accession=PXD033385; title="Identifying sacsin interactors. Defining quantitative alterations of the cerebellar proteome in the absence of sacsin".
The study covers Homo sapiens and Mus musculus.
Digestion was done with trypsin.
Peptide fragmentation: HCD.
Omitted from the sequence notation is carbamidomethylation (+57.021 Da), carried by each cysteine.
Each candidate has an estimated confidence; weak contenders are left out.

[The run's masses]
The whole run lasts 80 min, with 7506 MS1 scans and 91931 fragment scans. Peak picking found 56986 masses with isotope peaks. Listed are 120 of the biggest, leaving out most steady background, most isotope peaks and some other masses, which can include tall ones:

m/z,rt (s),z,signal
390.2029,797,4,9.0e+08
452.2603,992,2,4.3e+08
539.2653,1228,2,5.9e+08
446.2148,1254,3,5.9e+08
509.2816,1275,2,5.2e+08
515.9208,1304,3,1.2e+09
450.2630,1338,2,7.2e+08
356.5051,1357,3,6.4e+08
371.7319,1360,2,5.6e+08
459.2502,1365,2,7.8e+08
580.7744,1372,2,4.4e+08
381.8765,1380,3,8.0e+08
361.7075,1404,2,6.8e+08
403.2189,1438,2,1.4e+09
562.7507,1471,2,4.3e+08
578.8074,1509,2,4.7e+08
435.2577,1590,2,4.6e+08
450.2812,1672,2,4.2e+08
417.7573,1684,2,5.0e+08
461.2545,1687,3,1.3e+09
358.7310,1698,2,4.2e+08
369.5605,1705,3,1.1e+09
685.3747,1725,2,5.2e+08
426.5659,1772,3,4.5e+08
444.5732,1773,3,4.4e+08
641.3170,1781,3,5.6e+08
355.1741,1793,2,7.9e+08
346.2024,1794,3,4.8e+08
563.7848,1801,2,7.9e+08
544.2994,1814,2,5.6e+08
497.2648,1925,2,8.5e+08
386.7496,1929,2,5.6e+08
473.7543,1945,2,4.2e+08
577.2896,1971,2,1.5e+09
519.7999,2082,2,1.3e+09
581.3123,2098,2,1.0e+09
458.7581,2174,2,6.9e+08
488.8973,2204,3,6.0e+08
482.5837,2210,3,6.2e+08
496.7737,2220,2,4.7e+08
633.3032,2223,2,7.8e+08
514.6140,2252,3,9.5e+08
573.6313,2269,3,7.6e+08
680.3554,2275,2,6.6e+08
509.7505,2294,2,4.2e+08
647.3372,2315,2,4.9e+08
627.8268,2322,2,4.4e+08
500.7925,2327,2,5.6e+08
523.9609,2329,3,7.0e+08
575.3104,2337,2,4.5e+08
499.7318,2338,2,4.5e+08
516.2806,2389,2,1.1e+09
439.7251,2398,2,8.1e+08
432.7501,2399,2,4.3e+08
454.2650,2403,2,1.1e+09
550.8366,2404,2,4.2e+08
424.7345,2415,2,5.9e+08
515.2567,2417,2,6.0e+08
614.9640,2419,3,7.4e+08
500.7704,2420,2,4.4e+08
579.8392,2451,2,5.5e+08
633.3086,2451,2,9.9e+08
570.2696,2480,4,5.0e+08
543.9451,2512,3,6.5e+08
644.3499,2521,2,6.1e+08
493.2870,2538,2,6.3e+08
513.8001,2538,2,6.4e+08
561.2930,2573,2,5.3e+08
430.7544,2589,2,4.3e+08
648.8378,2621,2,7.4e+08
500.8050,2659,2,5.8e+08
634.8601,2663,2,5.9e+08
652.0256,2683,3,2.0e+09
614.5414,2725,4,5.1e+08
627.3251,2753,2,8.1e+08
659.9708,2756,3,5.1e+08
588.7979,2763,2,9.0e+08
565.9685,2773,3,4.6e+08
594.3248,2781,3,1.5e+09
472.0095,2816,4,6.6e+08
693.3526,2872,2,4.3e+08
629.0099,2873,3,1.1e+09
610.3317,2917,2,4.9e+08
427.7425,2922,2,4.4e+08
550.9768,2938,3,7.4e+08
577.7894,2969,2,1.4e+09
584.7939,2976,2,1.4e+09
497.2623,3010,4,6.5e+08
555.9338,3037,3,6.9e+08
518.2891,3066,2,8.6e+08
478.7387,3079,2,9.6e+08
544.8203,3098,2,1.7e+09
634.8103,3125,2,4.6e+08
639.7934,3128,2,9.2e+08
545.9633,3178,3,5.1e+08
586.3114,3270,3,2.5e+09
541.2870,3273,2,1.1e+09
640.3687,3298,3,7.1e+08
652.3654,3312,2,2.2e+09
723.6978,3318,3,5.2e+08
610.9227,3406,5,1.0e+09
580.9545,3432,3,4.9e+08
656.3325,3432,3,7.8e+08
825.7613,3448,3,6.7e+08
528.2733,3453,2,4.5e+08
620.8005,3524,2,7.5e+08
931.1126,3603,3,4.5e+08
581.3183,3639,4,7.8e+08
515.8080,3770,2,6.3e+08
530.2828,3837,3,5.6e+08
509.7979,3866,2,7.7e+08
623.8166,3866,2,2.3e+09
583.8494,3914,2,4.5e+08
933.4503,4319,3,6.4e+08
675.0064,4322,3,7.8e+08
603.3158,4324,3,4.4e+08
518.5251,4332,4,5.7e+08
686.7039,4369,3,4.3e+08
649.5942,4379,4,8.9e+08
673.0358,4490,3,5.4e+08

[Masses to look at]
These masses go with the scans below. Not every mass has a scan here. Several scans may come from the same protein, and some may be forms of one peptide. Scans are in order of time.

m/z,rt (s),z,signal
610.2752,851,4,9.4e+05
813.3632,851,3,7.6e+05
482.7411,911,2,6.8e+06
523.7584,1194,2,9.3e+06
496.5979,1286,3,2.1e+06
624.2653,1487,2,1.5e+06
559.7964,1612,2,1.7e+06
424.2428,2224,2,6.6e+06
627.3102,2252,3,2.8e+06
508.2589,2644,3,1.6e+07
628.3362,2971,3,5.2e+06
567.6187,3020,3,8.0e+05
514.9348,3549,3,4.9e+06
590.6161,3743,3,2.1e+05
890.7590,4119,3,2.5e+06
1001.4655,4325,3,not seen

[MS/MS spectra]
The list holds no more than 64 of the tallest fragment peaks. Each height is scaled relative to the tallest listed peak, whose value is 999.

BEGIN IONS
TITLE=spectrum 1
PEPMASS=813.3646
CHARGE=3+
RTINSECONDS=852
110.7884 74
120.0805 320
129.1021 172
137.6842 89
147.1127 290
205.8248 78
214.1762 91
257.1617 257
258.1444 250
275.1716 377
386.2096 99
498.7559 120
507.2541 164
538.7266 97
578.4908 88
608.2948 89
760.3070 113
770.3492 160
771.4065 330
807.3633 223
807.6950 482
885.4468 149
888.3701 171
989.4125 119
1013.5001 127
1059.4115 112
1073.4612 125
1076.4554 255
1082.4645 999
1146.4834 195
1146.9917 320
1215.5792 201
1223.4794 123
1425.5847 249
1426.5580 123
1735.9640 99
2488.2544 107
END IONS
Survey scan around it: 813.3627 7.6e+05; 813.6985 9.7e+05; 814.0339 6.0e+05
Rank 1: EERESEQTSFSDQNPRQDQK (99%)
Fragment annotation: y_1 at 147.1127, y_2 at 275.1716, y_6 at 771.4065, y_6++ at 386.2096, y_7 at 885.4468, y_8 at 1013.5001, y_8++ at 507.2541, y_10 at 1215.5792, y_10++ at 608.2948, y_19+++ at 770.3492, b_6 at 760.3070, b_7 at 888.3701, b_8 at 989.4125, b_9 at 1076.4554, b_9++ at 538.7266, b_12 at 1425.5847, b_18++ at 1082.4645, b_19++ at 1146.4834, y_1-H2O at 129.1021, y_2-H2O at 257.1617, y_2-NH3 at 258.1444, y_8-NH3++ at 498.7559, b_9-NH3 at 1059.4115, b_18-H2O++ at 1073.4612, precursor-H2O+++ at 807.3633, precursor-NH3+++ at 807.6950, immonium F at 120.0805, b_19++ M+1 at 1146.9917

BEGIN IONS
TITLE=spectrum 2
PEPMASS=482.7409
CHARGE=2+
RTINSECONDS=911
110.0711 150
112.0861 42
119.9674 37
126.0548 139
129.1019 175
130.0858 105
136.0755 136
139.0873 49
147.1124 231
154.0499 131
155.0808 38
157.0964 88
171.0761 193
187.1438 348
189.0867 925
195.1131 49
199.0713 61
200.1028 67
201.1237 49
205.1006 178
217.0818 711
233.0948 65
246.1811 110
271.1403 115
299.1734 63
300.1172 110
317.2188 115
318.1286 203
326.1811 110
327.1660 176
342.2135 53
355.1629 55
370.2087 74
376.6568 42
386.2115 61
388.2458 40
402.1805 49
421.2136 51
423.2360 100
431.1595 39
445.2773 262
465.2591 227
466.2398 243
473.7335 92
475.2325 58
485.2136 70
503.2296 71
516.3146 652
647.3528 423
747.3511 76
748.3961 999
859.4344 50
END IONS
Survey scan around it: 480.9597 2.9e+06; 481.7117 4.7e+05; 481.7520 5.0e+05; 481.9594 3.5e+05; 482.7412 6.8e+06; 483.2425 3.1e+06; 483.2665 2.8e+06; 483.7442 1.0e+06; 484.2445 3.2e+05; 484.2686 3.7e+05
Rank 1: SETMAGAAVK (99%)
Fragment annotation: y_1 at 147.1124, y_2 at 246.1811, y_3 at 317.2188, y_5 at 445.2773, y_6 at 516.3146, y_7 at 647.3528, y_8 at 748.3961, b_2 at 217.0818, b_3 at 318.1286, y_1-H2O at 129.1019, y_1-NH3 at 130.0858, y_9-H2O at 859.4344, b_2-H2O at 199.0713, b_3-H2O at 300.1172, b_4-H2O at 431.1595, a_2 at 189.0867, precursor-H2O++ at 473.7335, int(AGA) at 200.1028, int(TM-CO) at 205.1006, int(TM) at 233.0948, int(AGAA) at 271.1403, int(GAAV) at 299.1734

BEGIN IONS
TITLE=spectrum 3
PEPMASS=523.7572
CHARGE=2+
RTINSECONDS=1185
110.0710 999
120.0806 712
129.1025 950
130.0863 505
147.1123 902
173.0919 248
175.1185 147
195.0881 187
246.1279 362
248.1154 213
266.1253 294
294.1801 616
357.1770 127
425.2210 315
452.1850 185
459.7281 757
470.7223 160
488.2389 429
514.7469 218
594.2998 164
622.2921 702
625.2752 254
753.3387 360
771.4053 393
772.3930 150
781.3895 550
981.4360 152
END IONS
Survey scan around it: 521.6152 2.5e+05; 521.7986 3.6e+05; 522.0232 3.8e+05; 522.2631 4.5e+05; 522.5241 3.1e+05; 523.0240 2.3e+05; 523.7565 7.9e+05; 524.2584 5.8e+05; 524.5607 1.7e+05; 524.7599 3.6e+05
Rank 1: AGHGEAVMFK (99%)
Fragment annotation: y_1 at 147.1123, y_2 at 294.1801, y_3 at 425.2210, y_7 at 781.3895, y_8++ at 459.7281, y_9++ at 488.2389, b_3 at 266.1253, b_5 at 452.1850, b_7 at 622.2921, b_8 at 753.3387, y_1-H2O at 129.1025, y_1-NH3 at 130.0863, b_3-H2O at 248.1154, a_7 at 594.2998, precursor-H2O++ at 514.7469, int(GH) at 195.0881, int(GEAV) at 357.1770, immonium H at 110.0710, immonium F at 120.0806

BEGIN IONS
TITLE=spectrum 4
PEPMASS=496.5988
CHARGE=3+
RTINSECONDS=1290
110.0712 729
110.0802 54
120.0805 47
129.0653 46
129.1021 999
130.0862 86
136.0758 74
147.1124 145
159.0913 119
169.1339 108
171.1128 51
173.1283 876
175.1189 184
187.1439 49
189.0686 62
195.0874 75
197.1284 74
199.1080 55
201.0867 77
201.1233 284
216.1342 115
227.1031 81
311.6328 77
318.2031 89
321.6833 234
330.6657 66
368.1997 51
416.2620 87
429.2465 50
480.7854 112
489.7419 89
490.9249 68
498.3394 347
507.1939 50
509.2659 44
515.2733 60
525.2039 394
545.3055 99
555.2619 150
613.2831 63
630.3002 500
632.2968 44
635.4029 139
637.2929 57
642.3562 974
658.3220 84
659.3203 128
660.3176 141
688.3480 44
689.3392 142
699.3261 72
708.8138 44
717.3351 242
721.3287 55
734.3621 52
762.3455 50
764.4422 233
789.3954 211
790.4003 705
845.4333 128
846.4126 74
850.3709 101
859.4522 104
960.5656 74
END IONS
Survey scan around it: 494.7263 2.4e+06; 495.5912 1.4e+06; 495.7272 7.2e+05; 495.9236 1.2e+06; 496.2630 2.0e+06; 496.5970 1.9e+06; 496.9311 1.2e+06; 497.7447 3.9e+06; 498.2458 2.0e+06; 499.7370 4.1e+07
Rank 1: RGLGMDSKPELQR at M+1 (99%)
Fragment annotation: y_1 at 175.1189, y_3 at 416.2620, y_4 at 545.3055, y_5 at 642.3562, y_5++ at 321.6833, y_7++ at 429.2465, b_5 at 515.2733, b_6 at 630.3002, b_7 at 717.3351, b_8 at 845.4333, b_6-NH3 at 613.2831, b_7-H2O at 699.3261, a_7 at 689.3392

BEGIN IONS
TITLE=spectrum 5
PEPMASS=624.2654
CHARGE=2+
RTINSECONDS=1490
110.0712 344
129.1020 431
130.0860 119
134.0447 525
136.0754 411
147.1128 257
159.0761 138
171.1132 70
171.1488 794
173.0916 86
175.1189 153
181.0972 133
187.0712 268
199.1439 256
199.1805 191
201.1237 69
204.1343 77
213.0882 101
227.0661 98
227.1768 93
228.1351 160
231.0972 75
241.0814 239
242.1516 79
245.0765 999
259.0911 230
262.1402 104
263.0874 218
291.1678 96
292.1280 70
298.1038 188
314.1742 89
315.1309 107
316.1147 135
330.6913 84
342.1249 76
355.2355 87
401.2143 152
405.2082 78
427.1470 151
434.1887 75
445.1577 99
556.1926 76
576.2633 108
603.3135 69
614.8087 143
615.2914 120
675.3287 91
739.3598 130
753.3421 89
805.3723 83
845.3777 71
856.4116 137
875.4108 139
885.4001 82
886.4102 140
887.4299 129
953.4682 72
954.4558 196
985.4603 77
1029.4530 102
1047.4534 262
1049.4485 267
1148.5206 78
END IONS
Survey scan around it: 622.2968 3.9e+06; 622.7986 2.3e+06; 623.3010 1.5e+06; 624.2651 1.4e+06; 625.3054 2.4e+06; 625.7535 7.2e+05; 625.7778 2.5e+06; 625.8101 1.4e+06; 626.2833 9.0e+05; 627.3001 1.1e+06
Rank 1: not identified

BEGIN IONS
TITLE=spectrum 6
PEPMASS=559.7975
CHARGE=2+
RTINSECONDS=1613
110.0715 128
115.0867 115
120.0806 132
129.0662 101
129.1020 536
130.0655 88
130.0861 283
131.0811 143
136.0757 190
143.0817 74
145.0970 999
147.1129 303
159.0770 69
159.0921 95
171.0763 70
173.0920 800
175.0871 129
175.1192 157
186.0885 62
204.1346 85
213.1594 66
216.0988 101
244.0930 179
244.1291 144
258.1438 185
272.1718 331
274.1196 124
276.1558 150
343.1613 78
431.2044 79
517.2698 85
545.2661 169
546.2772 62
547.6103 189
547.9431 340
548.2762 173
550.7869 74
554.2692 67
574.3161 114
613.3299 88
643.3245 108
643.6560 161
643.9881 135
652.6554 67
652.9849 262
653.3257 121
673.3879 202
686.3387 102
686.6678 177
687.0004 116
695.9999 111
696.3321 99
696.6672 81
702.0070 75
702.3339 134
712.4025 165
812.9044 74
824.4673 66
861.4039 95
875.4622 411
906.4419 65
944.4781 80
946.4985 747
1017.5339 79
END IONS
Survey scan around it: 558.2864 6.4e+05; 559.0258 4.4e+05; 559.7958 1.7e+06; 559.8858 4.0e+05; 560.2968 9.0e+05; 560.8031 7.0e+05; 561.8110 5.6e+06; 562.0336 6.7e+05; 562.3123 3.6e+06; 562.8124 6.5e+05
Rank 1: TAAINQMLEK (98%)
Fragment annotation: y_1 at 147.1129, y_2 at 276.1558, y_7 at 875.4622, y_8 at 946.4985, y_9 at 1017.5339, b_2 at 173.0920, b_3 at 244.1291, y_1-H2O at 129.1020, y_1-NH3 at 130.0861, y_2-H2O at 258.1438, a_2 at 145.0970, precursor-H2O++ at 550.7869

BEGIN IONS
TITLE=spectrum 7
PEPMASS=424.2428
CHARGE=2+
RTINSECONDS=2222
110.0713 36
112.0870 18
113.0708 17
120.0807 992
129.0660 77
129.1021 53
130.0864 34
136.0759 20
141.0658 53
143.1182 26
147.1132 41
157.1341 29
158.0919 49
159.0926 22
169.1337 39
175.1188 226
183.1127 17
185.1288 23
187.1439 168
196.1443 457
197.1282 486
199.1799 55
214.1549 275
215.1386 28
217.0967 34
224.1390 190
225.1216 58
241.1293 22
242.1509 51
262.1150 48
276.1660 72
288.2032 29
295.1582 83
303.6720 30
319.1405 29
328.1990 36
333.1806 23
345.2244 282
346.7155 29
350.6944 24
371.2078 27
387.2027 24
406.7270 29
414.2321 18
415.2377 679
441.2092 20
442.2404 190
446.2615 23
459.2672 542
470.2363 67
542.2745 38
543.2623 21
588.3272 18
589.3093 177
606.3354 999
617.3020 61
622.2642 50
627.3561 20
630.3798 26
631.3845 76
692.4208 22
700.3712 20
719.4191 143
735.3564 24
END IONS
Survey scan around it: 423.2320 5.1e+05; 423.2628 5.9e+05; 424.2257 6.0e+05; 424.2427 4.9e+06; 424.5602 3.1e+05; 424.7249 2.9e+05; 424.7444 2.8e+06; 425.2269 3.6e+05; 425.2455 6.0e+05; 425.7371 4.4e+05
Rank 1: QLFNGLR (99%)
Fragment annotation: y_1 at 175.1188, y_2 at 288.2032, y_3 at 345.2244, y_4 at 459.2672, y_5 at 606.3354, y_5++ at 303.6720, y_6 at 719.4191, b_2 at 242.1509, y_1-NH3 at 158.0919, y_3-NH3 at 328.1990, y_4-NH3 at 442.2404, y_5-NH3 at 589.3093, y_5-NH3++ at 295.1582, b_2-H2O at 224.1390, b_2-NH3 at 225.1216, b_3-H2O at 371.2078, b_5-H2O at 542.2745, a_2 at 214.1549, precursor-H2O++ at 415.2377, int(FNG) at 319.1405, immonium R-NH3 at 112.0870, immonium F at 120.0807

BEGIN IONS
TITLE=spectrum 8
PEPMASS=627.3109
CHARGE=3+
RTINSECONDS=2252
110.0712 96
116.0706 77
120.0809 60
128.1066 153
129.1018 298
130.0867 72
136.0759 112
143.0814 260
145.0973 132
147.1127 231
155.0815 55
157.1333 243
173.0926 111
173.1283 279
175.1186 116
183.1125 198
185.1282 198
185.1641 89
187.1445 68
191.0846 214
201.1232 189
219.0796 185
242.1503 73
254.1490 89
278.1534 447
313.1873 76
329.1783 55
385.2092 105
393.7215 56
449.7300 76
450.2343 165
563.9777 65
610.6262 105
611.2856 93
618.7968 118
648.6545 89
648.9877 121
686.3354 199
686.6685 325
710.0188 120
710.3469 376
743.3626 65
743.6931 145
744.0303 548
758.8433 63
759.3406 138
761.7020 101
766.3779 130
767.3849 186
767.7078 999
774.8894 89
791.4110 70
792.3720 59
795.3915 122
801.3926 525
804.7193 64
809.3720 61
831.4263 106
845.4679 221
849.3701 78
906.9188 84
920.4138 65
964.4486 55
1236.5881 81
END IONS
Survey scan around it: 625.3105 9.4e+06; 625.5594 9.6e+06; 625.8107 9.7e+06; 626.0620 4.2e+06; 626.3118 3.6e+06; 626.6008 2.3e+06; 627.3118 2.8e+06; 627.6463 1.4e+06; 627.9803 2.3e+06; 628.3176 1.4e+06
Rank 1: SMIQAITSKQEEMQQK (90%)
Fragment annotation: y_1 at 147.1127, y_7 at 920.4138, y_10 at 1236.5881, y_10++ at 618.7968, y_13++ at 774.8894, y_14++ at 831.4263, b_2 at 219.0796, y_1-H2O at 129.1018, y_1-NH3 at 130.0867, y_13-NH3++ at 766.3779, a_2 at 191.0846

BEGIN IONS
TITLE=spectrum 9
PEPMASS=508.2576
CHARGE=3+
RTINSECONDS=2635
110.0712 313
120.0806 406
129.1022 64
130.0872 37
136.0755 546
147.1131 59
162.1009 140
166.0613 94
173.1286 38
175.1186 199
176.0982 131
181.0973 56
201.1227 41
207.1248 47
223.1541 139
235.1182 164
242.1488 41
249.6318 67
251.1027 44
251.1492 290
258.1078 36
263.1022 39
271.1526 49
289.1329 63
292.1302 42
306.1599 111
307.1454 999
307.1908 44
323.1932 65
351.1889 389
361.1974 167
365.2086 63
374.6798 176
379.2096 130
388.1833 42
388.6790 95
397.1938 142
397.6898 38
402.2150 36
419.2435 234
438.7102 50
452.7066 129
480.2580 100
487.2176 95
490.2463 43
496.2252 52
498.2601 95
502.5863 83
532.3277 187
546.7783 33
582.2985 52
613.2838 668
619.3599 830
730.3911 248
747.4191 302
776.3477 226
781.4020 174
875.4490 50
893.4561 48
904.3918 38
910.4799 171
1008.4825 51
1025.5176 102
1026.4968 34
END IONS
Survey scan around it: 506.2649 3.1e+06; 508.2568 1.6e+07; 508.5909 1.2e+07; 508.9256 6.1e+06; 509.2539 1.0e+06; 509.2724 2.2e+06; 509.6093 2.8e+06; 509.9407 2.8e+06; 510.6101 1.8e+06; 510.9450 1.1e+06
Rank 1: RGHFDYQSLLMR (99%)
Fragment annotation: y_1 at 175.1186, y_2 at 306.1599, y_3 at 419.2435, y_4 at 532.3277, y_5 at 619.3599, y_6 at 747.4191, y_7 at 910.4799, y_8 at 1025.5176, b_3 at 351.1889, b_3++ at 176.0982, b_4 at 498.2601, b_4++ at 249.6318, b_5 at 613.2838, b_5++ at 307.1454, b_6 at 776.3477, b_6++ at 388.6790, b_7++ at 452.7066, b_8++ at 496.2252, y_2-NH3 at 289.1329, y_3-NH3 at 402.2150, y_6-NH3 at 730.3911, y_6-H2O++ at 365.2086, y_7-NH3 at 893.4561, y_8-NH3 at 1008.4825, b_8-H2O++ at 487.2176, a_3 at 323.1932, precursor-NH3+++ at 502.5863, int(SL-CO) at 173.1286, int(SL) at 201.1227, int(FD) at 263.1022, int(YQ) at 292.1302, immonium H at 110.0712, immonium F at 120.0806, immonium Y at 136.0755

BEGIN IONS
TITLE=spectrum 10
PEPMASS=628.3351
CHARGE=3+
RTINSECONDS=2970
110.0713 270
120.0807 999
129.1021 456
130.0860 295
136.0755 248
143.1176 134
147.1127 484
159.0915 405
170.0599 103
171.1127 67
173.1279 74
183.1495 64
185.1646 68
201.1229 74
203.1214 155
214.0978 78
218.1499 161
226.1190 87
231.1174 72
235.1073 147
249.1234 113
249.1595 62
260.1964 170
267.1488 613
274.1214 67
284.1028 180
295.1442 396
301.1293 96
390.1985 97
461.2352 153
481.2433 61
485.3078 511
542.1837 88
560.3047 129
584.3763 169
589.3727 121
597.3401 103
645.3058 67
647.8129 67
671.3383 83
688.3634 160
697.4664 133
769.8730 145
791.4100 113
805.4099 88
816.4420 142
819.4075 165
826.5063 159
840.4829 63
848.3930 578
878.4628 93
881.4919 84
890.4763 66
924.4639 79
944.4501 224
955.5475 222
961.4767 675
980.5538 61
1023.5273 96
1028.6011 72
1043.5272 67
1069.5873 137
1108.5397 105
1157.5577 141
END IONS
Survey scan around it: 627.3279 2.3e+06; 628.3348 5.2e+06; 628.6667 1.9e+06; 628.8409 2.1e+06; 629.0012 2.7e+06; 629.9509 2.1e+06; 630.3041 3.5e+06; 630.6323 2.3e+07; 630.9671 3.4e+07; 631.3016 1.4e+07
Rank 1: MERDILADVNHPFVVK (99%)
Fragment annotation: y_1 at 147.1127, y_3++ at 173.1279, y_5 at 589.3727, y_7 at 840.4829, b_5 at 645.3058, b_8 at 944.4501, b_9 at 1043.5272, b_10 at 1157.5577, b_11++ at 647.8129, b_13++ at 769.8730, b_14++ at 819.4075, y_1-H2O at 129.1021, y_1-NH3 at 130.0860, immonium H at 110.0713, immonium F at 120.0807

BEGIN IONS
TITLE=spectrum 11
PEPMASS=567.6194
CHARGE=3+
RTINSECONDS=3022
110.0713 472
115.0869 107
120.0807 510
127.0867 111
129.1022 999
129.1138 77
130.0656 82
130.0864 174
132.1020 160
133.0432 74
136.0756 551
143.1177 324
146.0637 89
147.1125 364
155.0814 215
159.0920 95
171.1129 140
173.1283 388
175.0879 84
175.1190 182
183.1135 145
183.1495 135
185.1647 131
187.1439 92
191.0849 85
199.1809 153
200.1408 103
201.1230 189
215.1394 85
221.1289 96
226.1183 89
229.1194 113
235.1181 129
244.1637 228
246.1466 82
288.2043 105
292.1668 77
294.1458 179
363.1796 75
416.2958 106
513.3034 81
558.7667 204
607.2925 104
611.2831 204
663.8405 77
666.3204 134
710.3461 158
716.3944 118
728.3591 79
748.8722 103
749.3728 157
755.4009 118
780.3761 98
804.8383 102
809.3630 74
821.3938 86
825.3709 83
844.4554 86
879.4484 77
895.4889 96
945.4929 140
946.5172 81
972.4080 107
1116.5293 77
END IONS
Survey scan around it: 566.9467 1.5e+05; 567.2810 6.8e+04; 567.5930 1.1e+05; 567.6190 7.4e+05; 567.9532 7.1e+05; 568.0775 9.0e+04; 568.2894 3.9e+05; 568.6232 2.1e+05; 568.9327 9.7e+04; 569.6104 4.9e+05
Rank 1: KYPYW(ox)PHQPIENL (30%); KYPYWPH(ox)QPIENL (20%); KYPYWP(ox)HQPIENL (15%); KYP(ox)YWPHQPIENL (10%); anything else (25%)
Fragment annotation for the leading candidate: y_1 at 132.1020, y_2 at 246.1466, b_2 at 292.1668, b_8 at 1116.5293, b_8++ at 558.7667, b_9++ at 607.2925, b_10++ at 663.8405, b_11++ at 728.3591, y_2-NH3 at 229.1194, int(PHQ) at 363.1796, int(PYW(ox)PHQ) at 825.3709, immonium H at 110.0713, immonium Y at 136.0756, immonium W at 159.0920

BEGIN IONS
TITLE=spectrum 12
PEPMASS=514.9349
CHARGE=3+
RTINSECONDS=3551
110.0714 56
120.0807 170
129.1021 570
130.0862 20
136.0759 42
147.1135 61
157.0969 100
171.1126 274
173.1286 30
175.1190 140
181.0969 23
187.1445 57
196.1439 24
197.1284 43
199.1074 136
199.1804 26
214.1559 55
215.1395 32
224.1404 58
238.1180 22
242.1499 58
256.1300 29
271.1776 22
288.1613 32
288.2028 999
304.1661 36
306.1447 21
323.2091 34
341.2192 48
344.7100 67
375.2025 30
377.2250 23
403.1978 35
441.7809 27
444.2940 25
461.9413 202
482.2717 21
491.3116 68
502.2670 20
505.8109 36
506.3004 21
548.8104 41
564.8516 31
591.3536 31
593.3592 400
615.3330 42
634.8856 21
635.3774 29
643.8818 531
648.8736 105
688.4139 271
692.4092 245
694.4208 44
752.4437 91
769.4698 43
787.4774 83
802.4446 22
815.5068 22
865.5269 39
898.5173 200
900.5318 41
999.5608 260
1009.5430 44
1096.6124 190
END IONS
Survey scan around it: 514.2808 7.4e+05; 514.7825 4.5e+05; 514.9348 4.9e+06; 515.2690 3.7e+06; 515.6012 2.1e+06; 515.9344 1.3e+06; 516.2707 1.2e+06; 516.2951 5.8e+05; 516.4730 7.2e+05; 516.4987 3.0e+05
Rank 1: none found

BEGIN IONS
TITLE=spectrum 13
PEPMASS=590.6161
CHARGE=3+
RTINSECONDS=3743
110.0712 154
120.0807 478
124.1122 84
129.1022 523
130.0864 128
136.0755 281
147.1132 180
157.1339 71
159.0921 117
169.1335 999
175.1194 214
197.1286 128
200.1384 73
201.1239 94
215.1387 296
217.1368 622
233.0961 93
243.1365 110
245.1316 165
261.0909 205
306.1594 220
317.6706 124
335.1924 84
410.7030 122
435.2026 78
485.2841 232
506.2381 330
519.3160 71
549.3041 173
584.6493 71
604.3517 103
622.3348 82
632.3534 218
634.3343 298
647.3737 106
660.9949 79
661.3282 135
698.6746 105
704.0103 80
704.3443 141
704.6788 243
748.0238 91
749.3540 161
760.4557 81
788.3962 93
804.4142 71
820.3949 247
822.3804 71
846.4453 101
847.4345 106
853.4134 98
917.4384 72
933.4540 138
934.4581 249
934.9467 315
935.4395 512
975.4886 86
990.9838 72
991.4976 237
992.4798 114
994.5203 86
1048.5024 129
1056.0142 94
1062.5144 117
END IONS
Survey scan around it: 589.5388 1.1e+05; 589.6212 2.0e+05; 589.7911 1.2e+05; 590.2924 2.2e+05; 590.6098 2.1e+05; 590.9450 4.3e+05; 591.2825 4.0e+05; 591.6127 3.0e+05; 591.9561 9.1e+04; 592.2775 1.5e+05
Rank 1: EELSN(deam)AMSM(ox)IQAITSK (70%); EELSNAMSM(ox)IQAITSK at M+1 (10%); anything else (20%)
Fragment annotation for the leading candidate: y_1 at 147.1132, y_3 at 335.1924, y_5 at 519.3160, y_6 at 647.3737, y_7 at 760.4557, y_9 at 994.5203, y_1-H2O at 129.1022, y_1-NH3 at 130.0864, y_3-H2O++ at 159.0921

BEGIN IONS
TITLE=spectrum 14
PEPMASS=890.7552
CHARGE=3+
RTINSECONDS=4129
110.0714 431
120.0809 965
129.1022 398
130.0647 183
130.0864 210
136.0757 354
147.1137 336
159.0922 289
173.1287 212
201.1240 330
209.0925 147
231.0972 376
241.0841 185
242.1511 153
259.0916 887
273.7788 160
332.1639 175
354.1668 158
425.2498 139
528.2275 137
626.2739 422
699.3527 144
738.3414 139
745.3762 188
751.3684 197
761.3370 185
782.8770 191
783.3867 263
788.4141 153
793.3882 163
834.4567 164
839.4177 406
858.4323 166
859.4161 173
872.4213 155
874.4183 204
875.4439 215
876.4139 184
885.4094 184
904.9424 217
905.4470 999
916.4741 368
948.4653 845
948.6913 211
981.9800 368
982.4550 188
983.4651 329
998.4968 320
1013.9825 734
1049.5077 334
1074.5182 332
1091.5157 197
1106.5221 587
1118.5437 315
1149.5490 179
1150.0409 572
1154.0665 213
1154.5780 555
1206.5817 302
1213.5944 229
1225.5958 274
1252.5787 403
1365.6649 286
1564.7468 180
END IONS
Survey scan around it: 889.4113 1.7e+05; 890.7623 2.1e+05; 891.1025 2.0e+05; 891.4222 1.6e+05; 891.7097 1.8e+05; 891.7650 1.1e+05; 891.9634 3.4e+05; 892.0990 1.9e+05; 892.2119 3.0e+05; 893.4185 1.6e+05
Rank 1: EELSNAMSMIQAITSKQEEM(ox)QQK (99%)
Fragment annotation: y_1 at 147.1137, y_10 at 1252.5787, y_11 at 1365.6649, y_13 at 1564.7468, y_13++ at 782.8770, y_14++ at 839.4177, y_15++ at 904.9424, y_16++ at 948.4653, y_17++ at 1013.9825, y_18++ at 1049.5077, y_19++ at 1106.5221, y_20++ at 1150.0409, y_21++ at 1206.5817, b_2 at 259.0916, y_1-H2O at 129.1022, y_1-NH3 at 130.0864, y_17-CH4SO++ at 981.9800, y_19-CH4SO++ at 1074.5182, b_2-H2O at 241.0841, b_3-H2O at 354.1668, b_6-H2O at 626.2739, b_16-NH3++ at 859.4161, a_2 at 231.0972, int(SMI) at 332.1639

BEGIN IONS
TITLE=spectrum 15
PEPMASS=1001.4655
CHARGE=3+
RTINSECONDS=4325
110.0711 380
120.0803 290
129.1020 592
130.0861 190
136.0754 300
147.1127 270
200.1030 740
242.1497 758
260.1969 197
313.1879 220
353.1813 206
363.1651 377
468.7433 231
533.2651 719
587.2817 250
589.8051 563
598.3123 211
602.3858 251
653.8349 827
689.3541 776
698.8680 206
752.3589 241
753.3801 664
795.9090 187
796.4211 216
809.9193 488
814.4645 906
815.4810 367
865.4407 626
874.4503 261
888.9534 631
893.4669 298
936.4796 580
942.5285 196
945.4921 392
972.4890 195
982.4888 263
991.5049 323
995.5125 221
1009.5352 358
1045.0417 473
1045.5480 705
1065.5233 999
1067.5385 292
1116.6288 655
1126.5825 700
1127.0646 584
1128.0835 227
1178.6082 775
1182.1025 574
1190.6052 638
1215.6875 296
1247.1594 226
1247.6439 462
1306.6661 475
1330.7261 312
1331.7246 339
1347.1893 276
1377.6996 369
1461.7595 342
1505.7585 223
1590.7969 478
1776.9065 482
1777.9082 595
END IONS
Rank 1: EIAIVHSDAEKEQEEEEQKQEM(ox)EVK at M+1 (25%); EIAIVHSDAEKEQEEEEQKQ(deam)EM(ox)EVK (10%); EIAIVHSDAEKEQ(deam)EEEEQKQEM(ox)EVK (10%); EIAIVHSDAEKEQEEEEQ(deam)KQEM(ox)EVK (10%); anything else (45%)
Fragment annotation for the leading candidate: y_1 at 147.1127, b_8 at 865.4407, b_9 at 936.4796, b_9++ at 468.7433, b_10 at 1065.5233, b_10++ at 533.2651, y_1-H2O at 129.1020, y_1-NH3 at 130.0861, immonium H at 110.0711

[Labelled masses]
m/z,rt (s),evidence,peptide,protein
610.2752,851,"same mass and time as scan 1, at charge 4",EERESEQTSFSDQNPRQDQK,Arhgef33
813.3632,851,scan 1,EERESEQTSFSDQNPRQDQK,Arhgef33
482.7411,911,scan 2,SETMAGAAVK,Naxe
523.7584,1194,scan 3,AGHGEAVMFK,Padi2
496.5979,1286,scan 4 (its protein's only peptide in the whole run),RGLGMDSKPELQR at M+1,Fam107a (rests on one peptide)
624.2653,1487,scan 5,no label,-
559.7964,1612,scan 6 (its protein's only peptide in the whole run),TAAINQMLEK,DNAH14 (rests on one peptide)
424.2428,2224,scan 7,QLFNGLR,Scai
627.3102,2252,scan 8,SMIQAITSKQEEMQQK,Arhgef33
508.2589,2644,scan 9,RGHFDYQSLLMR,Ube2z
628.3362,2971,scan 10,MERDILADVNHPFVVK,Rps6ka1
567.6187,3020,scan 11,KYPYW(ox)PHQPIENL (only a guess),"Atp5pd, if the peptide is right"
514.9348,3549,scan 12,no label,-
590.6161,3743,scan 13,EELSN(deam)AMSM(ox)IQAITSK (uncertain),"Arhgef33, if the peptide is right"
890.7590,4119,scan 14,EELSNAMSMIQAITSKQEEM(ox)QQK,Arhgef33
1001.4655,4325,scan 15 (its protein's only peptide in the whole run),EIAIVHSDAEKEQEEEEQKQEM(ox)EVK at M+1 (only a guess),"PNN, if the peptide is right (rests on one peptide)"

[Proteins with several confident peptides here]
- Scans 1, 8 and 14: 3 peptides of Rho guanine nucleotide exchange factor 33 (Arhgef33, Q8BW86). These scans cover residues 81-103 and 801-820 of its 850 residues. Scan 13 may belong here too.